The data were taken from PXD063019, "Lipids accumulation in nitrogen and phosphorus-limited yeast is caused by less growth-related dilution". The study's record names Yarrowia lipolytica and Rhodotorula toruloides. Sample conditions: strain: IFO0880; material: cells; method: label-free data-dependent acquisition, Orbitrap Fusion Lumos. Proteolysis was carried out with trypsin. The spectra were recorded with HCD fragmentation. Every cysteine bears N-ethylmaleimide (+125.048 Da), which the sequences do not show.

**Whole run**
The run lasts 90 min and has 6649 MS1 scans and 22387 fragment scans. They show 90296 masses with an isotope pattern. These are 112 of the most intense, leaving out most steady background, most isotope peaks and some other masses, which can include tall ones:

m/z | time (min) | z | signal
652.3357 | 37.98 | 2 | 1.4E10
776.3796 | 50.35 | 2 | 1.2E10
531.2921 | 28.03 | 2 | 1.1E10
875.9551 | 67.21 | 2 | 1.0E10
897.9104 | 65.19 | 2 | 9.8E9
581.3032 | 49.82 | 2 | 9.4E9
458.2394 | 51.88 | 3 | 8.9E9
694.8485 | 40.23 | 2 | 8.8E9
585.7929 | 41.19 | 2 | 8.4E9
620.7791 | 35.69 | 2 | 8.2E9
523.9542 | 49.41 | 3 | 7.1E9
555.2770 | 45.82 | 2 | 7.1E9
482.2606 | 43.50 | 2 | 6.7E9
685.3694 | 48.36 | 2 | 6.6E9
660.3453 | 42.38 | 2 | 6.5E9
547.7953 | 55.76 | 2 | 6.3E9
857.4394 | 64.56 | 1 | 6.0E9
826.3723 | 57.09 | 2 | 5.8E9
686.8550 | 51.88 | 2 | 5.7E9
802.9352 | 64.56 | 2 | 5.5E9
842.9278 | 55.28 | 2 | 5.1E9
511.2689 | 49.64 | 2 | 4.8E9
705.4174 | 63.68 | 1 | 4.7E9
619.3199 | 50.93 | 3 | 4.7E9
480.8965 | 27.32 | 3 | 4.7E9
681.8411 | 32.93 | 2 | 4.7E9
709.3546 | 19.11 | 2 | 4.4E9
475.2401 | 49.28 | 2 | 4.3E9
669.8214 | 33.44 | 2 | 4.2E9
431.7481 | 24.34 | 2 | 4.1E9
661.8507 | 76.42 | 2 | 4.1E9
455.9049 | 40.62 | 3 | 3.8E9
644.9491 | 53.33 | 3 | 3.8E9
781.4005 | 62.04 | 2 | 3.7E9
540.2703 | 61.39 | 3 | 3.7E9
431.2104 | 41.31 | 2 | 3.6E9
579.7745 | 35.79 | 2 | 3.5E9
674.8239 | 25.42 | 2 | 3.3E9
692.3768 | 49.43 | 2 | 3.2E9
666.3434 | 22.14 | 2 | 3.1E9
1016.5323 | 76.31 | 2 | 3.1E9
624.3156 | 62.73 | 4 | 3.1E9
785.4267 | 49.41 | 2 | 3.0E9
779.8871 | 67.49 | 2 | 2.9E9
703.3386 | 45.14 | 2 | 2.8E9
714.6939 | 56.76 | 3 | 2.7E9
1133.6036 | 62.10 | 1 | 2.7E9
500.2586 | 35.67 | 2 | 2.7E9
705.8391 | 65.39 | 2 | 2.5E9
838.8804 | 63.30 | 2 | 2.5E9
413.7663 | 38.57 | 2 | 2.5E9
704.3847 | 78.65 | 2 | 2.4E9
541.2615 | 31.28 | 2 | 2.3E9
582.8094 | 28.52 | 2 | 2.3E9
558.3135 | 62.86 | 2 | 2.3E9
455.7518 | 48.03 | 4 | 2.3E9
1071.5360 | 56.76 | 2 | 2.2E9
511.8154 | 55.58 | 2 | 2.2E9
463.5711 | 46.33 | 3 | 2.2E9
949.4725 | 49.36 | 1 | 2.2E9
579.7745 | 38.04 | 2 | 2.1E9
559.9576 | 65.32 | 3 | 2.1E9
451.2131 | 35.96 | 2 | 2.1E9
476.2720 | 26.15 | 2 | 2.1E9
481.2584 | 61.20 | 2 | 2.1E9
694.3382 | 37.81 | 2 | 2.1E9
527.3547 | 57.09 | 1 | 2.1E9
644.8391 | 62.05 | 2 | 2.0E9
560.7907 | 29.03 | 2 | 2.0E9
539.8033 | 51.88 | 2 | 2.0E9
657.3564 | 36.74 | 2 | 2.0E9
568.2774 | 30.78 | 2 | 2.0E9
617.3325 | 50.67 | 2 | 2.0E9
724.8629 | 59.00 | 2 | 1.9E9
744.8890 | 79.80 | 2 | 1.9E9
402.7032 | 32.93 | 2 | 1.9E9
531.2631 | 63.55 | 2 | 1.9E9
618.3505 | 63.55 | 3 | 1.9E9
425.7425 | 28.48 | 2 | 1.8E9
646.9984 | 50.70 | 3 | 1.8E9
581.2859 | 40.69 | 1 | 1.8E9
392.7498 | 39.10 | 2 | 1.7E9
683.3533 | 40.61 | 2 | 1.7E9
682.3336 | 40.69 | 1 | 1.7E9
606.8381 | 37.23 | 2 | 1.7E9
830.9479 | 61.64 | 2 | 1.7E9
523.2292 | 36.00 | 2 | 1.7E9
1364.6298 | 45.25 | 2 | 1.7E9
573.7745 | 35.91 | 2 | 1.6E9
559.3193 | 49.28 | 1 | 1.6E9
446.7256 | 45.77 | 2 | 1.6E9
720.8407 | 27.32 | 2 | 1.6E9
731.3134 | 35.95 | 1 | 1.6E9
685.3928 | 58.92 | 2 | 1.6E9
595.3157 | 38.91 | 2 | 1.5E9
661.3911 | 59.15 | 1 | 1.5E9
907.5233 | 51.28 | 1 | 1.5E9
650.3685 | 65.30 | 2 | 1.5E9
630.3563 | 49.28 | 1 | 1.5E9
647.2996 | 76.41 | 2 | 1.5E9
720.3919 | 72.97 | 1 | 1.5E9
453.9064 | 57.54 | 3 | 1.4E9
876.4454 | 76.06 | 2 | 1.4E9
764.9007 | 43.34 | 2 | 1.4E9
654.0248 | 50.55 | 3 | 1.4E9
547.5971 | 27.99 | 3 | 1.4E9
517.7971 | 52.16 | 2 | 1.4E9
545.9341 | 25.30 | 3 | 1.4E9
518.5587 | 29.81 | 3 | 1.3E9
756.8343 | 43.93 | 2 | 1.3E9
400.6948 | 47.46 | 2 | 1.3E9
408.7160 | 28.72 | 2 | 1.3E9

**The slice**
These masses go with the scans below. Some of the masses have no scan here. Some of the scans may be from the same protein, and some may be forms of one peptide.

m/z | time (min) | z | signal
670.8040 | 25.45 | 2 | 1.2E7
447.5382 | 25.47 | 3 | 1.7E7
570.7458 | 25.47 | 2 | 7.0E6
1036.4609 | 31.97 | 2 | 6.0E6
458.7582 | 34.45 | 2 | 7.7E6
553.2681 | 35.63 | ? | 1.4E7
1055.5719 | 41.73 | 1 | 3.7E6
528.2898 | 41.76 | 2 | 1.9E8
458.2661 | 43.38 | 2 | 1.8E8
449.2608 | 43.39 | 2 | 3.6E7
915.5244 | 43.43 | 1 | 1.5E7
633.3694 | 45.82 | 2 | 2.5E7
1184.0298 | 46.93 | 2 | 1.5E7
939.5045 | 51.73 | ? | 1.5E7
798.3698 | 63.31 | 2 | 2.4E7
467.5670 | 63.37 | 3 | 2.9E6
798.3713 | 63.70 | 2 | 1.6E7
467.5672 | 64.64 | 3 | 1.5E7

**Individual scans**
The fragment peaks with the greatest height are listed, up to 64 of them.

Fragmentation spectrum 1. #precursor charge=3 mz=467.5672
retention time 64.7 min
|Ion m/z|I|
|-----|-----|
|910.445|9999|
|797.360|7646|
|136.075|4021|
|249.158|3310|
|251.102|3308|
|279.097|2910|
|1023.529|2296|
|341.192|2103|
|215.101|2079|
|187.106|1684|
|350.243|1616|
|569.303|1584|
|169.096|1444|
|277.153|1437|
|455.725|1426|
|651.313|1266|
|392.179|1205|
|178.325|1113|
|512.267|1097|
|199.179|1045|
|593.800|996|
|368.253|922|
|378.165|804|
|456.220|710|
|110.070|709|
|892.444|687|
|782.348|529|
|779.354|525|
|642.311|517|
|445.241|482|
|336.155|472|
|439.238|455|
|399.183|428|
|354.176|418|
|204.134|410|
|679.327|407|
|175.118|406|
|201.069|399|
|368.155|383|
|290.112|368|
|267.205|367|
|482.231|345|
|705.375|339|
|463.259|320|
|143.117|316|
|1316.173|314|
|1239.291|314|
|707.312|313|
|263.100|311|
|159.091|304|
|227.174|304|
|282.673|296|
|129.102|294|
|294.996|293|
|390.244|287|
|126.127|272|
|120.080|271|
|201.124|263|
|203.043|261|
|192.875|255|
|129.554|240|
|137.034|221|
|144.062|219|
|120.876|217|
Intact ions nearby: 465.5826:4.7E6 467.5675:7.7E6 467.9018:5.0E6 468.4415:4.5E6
Annotation:
  110.07 imm H
  129.10 y1-H2O+
  136.08 imm Y
  187.11 a2+
  199.18 int. II-CO
  204.13 y2+
  215.10 b2+
  227.17 int. II
  249.16 int. YI-CO
  251.10 int. DY-CO
  277.15 int. YI
  279.10 int. DY
  341.19 y3+
  378.17 b3+
  392.18 int. DYI
  399.18 y6++
  455.73 y7++
  456.22 y4+
  512.27 y8++
  569.30 y5+
  593.80 y9++
  642.31 y10-H2O++
  651.31 y10++
  779.35 y6-H2O+
  797.36 y6+
  910.45 y7+
  1023.53 y8+
Candidates, best first:
#1 VDYIICLDHGK: 99%

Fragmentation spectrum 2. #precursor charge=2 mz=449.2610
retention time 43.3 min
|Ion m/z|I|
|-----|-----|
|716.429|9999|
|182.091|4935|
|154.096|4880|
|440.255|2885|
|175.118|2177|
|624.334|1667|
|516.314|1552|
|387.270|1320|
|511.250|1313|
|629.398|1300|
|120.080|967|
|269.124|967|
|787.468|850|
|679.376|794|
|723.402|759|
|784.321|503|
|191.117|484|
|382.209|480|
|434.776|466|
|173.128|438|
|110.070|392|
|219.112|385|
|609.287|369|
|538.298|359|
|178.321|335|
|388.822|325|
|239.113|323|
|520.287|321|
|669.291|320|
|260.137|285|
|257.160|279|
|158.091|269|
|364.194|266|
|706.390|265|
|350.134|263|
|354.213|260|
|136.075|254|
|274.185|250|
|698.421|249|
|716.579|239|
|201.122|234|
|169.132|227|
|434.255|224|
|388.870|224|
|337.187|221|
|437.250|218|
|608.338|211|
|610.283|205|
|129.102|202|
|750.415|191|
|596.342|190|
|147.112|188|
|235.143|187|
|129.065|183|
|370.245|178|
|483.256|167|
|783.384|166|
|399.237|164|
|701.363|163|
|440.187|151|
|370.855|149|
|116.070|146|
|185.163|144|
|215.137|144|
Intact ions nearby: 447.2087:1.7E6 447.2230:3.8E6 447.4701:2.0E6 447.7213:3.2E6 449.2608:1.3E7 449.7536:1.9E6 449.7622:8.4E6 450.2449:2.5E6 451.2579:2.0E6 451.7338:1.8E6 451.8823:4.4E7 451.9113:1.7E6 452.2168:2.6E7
Annotation: -
Candidates, best first: not identified

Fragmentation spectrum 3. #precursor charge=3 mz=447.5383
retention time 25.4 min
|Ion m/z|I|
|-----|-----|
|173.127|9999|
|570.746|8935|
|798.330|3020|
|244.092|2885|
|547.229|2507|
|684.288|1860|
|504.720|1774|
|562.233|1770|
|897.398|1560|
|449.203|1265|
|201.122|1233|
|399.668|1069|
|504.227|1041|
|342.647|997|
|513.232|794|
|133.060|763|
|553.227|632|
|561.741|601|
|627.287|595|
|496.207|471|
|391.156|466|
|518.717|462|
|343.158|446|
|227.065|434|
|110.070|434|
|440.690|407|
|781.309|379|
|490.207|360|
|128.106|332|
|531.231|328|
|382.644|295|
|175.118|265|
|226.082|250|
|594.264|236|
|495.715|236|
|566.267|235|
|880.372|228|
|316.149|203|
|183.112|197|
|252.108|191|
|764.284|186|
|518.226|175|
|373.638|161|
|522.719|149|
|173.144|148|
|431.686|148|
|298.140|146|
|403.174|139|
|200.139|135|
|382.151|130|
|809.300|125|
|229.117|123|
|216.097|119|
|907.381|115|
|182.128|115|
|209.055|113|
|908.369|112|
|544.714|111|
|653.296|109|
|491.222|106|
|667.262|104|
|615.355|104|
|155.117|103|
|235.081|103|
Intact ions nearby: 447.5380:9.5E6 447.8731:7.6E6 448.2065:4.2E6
Annotation:
  110.07 imm H
  173.13 a2+
  175.12 y1+
  183.11 b2-H2O+
  201.12 b2+
  216.10 int. DQ-CO
  229.12 int. LD
  244.09 int. DQ
  252.11 int. NH
  298.14 b3-H2O+
  316.15 b3+
  342.65 y5++
  343.16 int. DQV
  391.16 y6-NH3++
  399.67 y6++
  403.17 y2+
  440.69 y7-NH3++
  449.20 y7++
  490.21 y3+
  504.23 y8-H2O++
  504.72 y8-NH3++
  513.23 y8++
  547.23 y4+
  561.74 y9-H2O++
  562.23 y9-NH3++
  570.75 y9++
  627.29 y10++
  667.26 y5-NH3+
  684.29 y5+
  781.31 y6-NH3+
  798.33 y6+
  880.37 y7-NH3+
  897.40 y7+
Candidates, best first:
#1 SLDQVNHGSCR: 99%

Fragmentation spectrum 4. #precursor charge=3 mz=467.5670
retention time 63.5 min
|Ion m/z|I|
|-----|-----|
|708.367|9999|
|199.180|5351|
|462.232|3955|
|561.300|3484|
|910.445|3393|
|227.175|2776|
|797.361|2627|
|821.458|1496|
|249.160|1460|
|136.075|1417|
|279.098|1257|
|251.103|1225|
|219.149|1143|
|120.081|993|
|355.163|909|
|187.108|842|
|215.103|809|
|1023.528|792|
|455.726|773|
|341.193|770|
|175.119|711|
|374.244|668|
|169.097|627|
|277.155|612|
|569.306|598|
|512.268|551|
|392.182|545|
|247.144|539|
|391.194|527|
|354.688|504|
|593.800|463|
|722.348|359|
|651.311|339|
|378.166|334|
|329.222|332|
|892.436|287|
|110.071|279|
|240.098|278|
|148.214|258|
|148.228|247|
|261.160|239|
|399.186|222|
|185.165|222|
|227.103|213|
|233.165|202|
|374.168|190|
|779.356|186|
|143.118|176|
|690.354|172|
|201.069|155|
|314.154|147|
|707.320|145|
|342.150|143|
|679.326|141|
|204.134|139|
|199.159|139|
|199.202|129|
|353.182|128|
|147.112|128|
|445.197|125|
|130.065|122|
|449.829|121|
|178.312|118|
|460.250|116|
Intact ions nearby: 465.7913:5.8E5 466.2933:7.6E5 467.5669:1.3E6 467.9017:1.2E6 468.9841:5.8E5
The same precursor as scan 1. Shared peaks include scan 1's y6+, y6++, y7+, y7++, y8+, y8++, y9++ and y10++.
Annotation:
  110.07 imm H
  136.08 imm Y
  147.11 y1+
  187.11 a2+
  204.13 y2+
  215.10 b2+
  341.19 y3+
  378.17 b3+
  392.18 int. DYI
  399.19 y6++
  455.73 y7++
  512.27 y8++
  569.31 y5+
  593.80 y9++
  651.31 y10++
  779.36 y6-H2O+
  797.36 y6+
  892.44 y7-H2O+
  910.45 y7+
  1023.53 y8+
Candidates, best first:
#1 VDYIICLDHGK: 99%

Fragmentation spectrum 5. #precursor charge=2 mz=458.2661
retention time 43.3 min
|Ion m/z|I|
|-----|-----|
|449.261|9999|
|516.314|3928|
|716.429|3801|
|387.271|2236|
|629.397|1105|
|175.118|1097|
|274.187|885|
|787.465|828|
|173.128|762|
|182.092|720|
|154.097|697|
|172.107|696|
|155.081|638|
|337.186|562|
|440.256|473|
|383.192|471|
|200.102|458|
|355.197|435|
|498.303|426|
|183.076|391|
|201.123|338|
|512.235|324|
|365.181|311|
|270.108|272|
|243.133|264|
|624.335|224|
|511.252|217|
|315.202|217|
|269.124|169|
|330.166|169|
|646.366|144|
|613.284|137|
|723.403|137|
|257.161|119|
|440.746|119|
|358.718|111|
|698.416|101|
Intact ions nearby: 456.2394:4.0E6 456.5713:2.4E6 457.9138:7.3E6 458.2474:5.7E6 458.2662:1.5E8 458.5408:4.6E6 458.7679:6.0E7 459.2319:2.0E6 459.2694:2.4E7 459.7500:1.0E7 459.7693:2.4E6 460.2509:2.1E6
Annotation:
  172.11 a2+
  173.13 int. SL-CO
  175.12 y1+
  182.09 b2-H2O+
  183.08 b2-NH3+
  200.10 b2+
  201.12 int. SL
  243.13 int. LE
  257.16 y2-NH3+
  269.12 b3-H2O+
  270.11 b3-NH3+
  274.19 y2+
  315.20 y5++
  330.17 int. SLE
  358.72 y6++
  383.19 b4-NH3+
  387.27 y3+
  449.26 precursor-H2O++
  498.30 y4-H2O+
  511.25 b5-H2O+
  512.24 b5-NH3+
  516.31 y4+
  624.34 b6-H2O+
  629.40 y5+
  698.42 y6-H2O+
  716.43 y6+
  723.40 b7-H2O+
  787.47 y7+
Candidates, best first:
#1 QASLELVR: 99%

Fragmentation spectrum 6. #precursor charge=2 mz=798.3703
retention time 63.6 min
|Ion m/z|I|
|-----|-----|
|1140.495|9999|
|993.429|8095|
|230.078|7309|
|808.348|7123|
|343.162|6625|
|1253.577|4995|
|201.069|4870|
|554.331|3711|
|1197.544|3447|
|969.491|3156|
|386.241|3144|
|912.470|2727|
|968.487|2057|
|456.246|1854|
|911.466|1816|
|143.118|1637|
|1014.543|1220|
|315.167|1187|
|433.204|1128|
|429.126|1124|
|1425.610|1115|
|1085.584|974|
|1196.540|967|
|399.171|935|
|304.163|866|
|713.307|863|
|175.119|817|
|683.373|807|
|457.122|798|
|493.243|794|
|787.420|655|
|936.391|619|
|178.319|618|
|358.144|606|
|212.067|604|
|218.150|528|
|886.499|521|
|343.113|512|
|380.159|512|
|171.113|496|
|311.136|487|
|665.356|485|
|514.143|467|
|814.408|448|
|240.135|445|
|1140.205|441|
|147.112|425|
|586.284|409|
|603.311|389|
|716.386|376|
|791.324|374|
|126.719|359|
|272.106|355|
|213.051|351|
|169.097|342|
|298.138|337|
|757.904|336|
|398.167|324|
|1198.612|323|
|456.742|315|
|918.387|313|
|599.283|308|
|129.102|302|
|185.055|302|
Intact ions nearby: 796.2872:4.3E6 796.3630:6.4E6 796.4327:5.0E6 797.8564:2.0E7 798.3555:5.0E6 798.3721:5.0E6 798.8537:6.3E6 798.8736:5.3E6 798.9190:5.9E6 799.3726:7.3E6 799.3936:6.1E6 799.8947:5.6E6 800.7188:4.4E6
Annotation:
  175.12 y1+
  212.07 b2-H2O+
  213.05 b2-NH3+
  230.08 b2+
  304.16 y2+
  315.17 a3+
  343.16 b3+
  433.20 y3+
  456.25 b4+
  586.28 b5-NH3+
  603.31 b5+
  791.32 y6-NH3+
  808.35 y6+
  993.43 y8+
  1140.50 y9+
  1253.58 y10+
Candidates, best first:
#1 DNILFGQPYDEER: 99%

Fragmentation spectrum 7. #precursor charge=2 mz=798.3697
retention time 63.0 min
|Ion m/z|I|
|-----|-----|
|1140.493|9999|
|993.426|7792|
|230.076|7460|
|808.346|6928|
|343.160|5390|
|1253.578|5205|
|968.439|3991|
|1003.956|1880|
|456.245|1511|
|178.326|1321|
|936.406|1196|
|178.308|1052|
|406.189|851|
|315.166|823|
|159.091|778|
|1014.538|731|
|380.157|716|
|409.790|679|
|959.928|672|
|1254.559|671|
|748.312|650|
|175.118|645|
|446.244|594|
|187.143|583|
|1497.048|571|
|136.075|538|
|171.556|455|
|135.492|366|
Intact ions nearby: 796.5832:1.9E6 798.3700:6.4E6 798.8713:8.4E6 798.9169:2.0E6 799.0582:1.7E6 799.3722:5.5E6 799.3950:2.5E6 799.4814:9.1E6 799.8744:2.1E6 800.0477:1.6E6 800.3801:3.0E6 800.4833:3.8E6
The same precursor as scan 6. Recurring here: that scan's b2+, b3+, b4+, y1+, y6+, y8+, y9+ and y10+.
Annotation:
  136.08 imm Y
  175.12 y1+
  230.08 b2+
  315.17 a3+
  343.16 b3+
  456.25 b4+
  808.35 y6+
  936.41 y7+
  993.43 y8+
  1140.49 y9+
  1253.58 y10+
Candidates, best first:
#1 DNILFGQPYDEER: 99%

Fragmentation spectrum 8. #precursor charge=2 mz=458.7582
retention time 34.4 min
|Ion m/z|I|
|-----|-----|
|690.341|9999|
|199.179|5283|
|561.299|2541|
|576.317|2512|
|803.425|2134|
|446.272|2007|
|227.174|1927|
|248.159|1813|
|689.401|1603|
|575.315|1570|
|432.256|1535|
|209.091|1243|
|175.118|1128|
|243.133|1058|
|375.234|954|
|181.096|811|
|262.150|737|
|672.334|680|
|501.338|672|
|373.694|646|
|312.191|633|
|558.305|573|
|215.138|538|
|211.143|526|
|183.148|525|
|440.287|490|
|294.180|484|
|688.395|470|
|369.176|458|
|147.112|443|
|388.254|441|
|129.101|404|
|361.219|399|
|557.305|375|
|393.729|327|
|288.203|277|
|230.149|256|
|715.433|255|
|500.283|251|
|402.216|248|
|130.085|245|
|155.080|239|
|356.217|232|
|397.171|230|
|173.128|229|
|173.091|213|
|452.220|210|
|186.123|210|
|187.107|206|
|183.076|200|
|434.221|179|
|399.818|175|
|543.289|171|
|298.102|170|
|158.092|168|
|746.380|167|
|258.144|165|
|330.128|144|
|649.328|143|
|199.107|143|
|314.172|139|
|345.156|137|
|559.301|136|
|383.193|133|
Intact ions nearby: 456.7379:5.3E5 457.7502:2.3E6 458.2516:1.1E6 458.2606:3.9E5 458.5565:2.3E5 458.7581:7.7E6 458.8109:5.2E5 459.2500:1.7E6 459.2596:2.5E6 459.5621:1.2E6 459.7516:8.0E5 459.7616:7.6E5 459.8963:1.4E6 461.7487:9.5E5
Annotation:
  158.09 y1-NH3+
  175.12 y1+
  187.11 int. VS
  199.18 a2+
  215.14 int. LE-CO
  227.17 b2+
  243.13 int. LE
  258.14 int. AVS
  262.15 y2+
  330.13 int. EEA
  356.22 b3+
  361.22 y3+
  402.22 y7++
  432.26 y4+
  543.29 y5-H2O+
  561.30 y5+
  672.33 y6-H2O+
  690.34 y6+
  803.43 y7+
Candidates, best first:
#1 LLEEAVSR: 98%
Likely also present: EPIEASIR/2 at m/z 457.75, with y2+ 288.20, y3+ 375.23, y4+ 446.27, y5+ 575.32, y6+ 688.40

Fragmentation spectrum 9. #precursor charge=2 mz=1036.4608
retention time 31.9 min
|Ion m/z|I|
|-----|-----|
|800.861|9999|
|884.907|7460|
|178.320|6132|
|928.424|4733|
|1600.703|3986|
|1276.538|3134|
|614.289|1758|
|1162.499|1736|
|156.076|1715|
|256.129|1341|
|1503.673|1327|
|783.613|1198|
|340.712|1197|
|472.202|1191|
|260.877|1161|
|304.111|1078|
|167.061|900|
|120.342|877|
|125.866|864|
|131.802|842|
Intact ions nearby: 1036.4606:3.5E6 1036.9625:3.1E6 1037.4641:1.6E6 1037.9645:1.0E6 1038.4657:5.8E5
Annotation:
  156.08 y1+
  256.13 int. SPA
  304.11 b3+
  472.20 b5+
  614.29 y7+
  800.86 y17++
  884.91 y19++
  928.42 y20++
  1162.50 y13+
  1276.54 y14+
  1503.67 y16+
  1600.70 y17+
Candidates, best first:
#1 SESPAPNLNSTSSGEGSTAAAH: 90%

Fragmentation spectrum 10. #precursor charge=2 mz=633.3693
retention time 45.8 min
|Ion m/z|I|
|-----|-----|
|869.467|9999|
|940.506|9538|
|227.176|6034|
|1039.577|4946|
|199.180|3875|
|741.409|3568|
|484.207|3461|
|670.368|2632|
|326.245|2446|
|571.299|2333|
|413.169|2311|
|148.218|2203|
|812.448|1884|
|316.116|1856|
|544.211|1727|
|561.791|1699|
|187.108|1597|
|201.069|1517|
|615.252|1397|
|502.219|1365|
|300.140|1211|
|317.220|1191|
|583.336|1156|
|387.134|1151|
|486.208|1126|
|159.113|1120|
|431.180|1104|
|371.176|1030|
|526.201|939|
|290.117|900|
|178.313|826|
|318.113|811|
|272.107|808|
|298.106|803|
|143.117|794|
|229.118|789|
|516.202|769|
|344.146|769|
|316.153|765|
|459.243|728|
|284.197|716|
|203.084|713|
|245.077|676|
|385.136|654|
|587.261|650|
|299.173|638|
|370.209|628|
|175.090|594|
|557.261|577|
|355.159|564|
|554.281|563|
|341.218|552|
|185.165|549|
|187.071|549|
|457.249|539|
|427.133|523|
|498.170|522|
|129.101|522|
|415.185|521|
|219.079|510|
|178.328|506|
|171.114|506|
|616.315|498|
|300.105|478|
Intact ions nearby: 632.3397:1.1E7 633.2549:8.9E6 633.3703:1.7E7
Annotation:
  171.11 int. VA
  199.18 a2+
  227.18 b2+
  284.20 int. LVA
  299.17 int. VAGA
  326.25 b3+
  457.25 y4+
  554.28 y5-NH3+
  571.30 y5+
  670.37 y6+
  741.41 y7+
  812.45 y8+
  869.47 y9+
  940.51 y10+
  1039.58 y11+
Candidates, best first:
#1 LLVAGAAVNNPAR: 99%

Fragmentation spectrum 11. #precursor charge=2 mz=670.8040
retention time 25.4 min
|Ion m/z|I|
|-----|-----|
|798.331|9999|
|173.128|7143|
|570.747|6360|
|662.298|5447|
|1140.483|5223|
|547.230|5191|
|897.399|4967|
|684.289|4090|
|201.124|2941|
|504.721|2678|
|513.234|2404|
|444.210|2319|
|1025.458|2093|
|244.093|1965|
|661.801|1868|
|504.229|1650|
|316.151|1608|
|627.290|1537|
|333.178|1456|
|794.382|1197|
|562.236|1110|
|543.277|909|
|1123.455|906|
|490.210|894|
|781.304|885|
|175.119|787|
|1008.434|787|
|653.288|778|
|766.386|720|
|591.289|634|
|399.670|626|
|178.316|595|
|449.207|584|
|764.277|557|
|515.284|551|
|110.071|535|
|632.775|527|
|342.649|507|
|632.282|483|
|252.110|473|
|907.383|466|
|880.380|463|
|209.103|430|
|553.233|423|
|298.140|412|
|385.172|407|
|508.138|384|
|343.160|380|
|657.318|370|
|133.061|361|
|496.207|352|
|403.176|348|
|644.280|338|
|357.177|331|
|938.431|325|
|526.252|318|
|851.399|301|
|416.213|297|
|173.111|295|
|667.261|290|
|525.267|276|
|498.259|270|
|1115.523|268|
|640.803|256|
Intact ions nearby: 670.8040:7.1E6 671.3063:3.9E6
The same neutral mass as scan 3, at another charge and at about the same time. The peaks in common include scan 3's y5++, y6+, y6++, y7+, y7++, y8++, y9++ and y10++.
Annotation:
  110.07 imm H
  173.13 a2+
  175.12 y1+
  201.12 b2+
  244.09 int. DQ
  252.11 int. NH
  298.14 b3-H2O+
  316.15 b3+
  342.65 y5++
  343.16 int. DQV
  357.18 int. LDQ
  399.67 y6++
  403.18 y2+
  416.21 a4+
  444.21 b4+
  449.21 y7++
  490.21 y3+
  504.23 y8-H2O++
  504.72 y8-NH3++
  513.23 y8++
  515.28 a5+
  525.27 b5-H2O+
  526.25 b5-NH3+
  543.28 b5+
  547.23 y4+
  562.24 y9-NH3++
  570.75 y9++
  627.29 y10++
  657.32 b6+
  661.80 precursor-H2O++
  662.30 precursor-NH3++
  667.26 y5-NH3+
  684.29 y5+
  766.39 a7+
  781.30 y6-NH3+
  794.38 b7+
  798.33 y6+
  851.40 b8+
  880.38 y7-NH3+
  897.40 y7+
  938.43 b9+
  1008.43 y8-NH3+
  1025.46 y8+
  1123.46 y9-NH3+
  1140.48 y9+
Candidates, best first:
#1 SLDQVNHGSCR: 99%

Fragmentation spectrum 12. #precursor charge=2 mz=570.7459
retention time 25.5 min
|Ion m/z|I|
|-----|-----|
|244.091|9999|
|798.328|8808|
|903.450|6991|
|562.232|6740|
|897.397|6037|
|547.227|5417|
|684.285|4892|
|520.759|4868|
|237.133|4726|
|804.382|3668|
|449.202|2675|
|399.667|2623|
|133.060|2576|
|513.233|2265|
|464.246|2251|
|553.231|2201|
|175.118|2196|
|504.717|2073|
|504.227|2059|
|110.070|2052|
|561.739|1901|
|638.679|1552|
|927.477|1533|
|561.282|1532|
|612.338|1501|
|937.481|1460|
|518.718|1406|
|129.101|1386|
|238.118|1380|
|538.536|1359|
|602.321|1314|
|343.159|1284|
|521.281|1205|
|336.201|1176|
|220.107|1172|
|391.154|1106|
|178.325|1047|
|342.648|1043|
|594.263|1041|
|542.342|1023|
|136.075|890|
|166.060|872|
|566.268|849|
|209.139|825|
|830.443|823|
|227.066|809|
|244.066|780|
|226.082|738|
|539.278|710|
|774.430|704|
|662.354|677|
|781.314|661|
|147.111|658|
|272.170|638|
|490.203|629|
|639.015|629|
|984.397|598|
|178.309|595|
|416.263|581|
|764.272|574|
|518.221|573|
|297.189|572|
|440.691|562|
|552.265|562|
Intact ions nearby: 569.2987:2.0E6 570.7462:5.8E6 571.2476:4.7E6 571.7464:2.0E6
Compared with scan 3, the neutral mass is about 200.12 Da lighter. The two peak together, so the shorter may have broken off the longer in the ion source. The peaks in common include scan 3's y4+, y5+, y5++, y6+, y6++, y7+, y7++ and y8++.
Annotation:
  110.07 imm H
  175.12 y1+
  226.08 b2-H2O+
  227.07 b2-NH3+
  244.09 b2+
  342.65 y5++
  343.16 b3+
  391.15 y6-NH3++
  399.67 y6++
  440.69 y7-NH3++
  449.20 y7++
  490.20 y3+
  504.23 y8-H2O++
  504.72 y8-NH3++
  513.23 y8++
  547.23 y4+
  561.74 precursor-H2O++
  562.23 precursor-NH3++
  566.27 a5+
  594.26 b5+
  684.29 y5+
  798.33 y6+
  897.40 y7+
Candidates, best first:
#1 DQVNHGSCR: 99%

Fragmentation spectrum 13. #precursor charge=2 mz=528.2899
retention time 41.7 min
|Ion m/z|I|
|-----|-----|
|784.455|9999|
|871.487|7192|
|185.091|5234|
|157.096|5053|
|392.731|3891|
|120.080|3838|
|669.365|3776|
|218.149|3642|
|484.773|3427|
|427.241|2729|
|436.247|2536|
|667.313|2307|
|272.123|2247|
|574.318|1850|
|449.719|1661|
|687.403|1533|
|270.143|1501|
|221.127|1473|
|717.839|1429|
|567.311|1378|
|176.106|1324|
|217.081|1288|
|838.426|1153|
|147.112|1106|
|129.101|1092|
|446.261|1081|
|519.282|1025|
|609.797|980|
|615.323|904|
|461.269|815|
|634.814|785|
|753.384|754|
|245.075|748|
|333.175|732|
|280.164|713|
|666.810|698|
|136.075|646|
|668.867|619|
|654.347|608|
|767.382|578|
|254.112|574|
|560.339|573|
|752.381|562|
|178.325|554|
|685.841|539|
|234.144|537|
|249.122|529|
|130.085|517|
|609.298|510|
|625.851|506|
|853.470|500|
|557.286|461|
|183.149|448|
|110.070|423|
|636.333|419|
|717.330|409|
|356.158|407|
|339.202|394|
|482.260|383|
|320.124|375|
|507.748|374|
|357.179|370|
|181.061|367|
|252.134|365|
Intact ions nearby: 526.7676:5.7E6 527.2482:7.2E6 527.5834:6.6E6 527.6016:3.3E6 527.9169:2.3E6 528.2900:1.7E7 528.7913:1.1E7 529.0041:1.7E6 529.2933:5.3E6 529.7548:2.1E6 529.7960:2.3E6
Annotation:
  129.10 y1-H2O+
  130.09 y1-NH3+
  147.11 y1+
  157.10 a2+
  185.09 b2+
  218.15 y2+
  254.11 b3-H2O+
  272.12 b3+
  333.18 y3+
  339.20 int. PIQ
  392.73 y7++
  427.24 y8-H2O++
  436.25 y8++
  446.26 y4+
  482.26 b5+
  484.77 y9++
  519.28 precursor-H2O++
  557.29 y5-NH3+
  567.31 int. PIQLD
  574.32 y5+
  687.40 y6+
  784.46 y7+
  838.43 b8+
  853.47 y8-H2O+
  871.49 y8+
Candidates, best first:
#1 SPSPIQLDAK: 99%

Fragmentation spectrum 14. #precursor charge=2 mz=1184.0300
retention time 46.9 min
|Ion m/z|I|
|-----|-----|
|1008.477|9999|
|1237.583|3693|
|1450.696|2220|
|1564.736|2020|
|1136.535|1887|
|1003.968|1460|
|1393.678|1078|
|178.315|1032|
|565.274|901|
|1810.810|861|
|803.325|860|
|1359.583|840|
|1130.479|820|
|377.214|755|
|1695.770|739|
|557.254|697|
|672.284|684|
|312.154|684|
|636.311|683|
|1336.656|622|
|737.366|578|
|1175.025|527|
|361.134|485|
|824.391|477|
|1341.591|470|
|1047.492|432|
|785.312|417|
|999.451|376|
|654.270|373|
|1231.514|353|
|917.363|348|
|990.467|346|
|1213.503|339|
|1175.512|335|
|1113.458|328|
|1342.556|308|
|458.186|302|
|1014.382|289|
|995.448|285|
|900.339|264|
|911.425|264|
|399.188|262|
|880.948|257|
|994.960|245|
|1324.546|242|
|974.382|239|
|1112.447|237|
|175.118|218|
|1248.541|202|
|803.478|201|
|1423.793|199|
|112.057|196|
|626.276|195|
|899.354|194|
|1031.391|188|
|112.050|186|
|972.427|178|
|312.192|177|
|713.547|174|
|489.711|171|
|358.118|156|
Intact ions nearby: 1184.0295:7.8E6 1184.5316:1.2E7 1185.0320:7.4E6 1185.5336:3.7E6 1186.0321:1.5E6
Annotation:
  175.12 y1+
  312.15 int. PVD
  361.13 b4+
  377.21 y3+
  399.19 int. DSPV
  458.19 b5+
  557.25 b6+
  565.27 y5+
  636.31 y6+
  654.27 b7-H2O+
  672.28 b7+
  737.37 y7+
  785.31 b8-H2O+
  803.33 b8+
  824.39 y8+
  899.35 b9-H2O+
  900.34 b9-NH3+
  911.43 y9+
  917.36 b9+
  974.38 b10+
  990.47 y10-H2O+
  994.96 y20-H2O++
  995.45 y20-NH3++
  1003.97 y20++
  1008.48 y10+
  1014.38 b11-NH3+
  1047.49 y21++
  1113.46 b12-NH3+
  1130.48 b12+
  1136.54 y11+
  1175.03 precursor-H2O++
  1175.51 precursor-NH3++
  1213.50 b13-H2O+
  1231.51 b13+
  1237.58 y12+
  1336.66 y13+
  1341.59 b14-H2O+
  1342.56 b14-NH3+
  1359.58 b14+
  1393.68 y14+
  1450.70 y15+
  1564.74 y16+
  1695.77 y17+
  1810.81 y18+
Candidates, best first:
#1 ASDSPVDMNGGVTQPSSTAGMTTR: 99%

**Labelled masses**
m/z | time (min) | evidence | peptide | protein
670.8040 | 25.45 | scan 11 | SLDQVNHGSCR | Uncharacterized protein (A0A0K3CR15)
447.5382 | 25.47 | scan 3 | SLDQVNHGSCR | Uncharacterized protein (A0A0K3CR15)
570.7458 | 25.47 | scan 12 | DQVNHGSCR | Uncharacterized protein (A0A0K3CR15)
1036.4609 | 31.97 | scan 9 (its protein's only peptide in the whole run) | SESPAPNLNSTSSGEGSTAAAH | Proteophosphoglycan ppg4 (A0A2T0ABL5) (rests on one peptide)
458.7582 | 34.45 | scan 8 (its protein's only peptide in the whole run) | LLEEAVSR | Uncharacterized protein (A0A2T0A222) (rests on one peptide)
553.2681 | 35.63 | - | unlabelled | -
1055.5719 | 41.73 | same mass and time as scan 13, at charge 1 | SPSPIQLDAK | Uncharacterized protein (A0A0K3CR15)
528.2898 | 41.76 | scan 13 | SPSPIQLDAK | Uncharacterized protein (A0A0K3CR15)
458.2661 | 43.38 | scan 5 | QASLELVR | Uncharacterized protein (A0A0K3CR15)
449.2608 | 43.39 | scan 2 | unlabelled | -
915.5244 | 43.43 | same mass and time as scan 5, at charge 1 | QASLELVR | Uncharacterized protein (A0A0K3CR15)
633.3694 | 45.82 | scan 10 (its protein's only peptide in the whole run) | LLVAGAAVNNPAR | Uncharacterized protein (A0A2S9ZY88) (rests on one peptide)
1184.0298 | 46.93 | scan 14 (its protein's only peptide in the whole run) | ASDSPVDMNGGVTQPSSTAGMTTR | BY PROTMAP: gi|342321171|gb|EGU13106.1| putative BZIP transcription factor AtfA [Rhodotorula glutinis ATCC 204091] (A0A0K3CKH6) (rests on one peptide)
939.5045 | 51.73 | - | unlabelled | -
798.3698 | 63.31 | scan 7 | DNILFGQPYDEER | ABC transporter (A0A2T0AAR4)
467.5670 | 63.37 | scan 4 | VDYIICLDHGK | ABC transporter (A0A2T0AAR4)
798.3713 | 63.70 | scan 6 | DNILFGQPYDEER | ABC transporter (A0A2T0AAR4)
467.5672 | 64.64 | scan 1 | VDYIICLDHGK | ABC transporter (A0A2T0AAR4)

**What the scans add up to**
- Scans 1, 4, 6 and 7: 2 peptides of ABC transporter (AAT19DRAFT_14111, A0A2T0AAR4). These scans cover residues 680-692 and 789-799 of its 1480 residues.
- Scans 3, 5, 11, 12 and 13: 4 peptides of Uncharacterized protein (FGENESH: predicted gene_16.34, A0A0K3CR15). These scans cover residues 36-46, 82-89 and 117-126 of its 137 residues.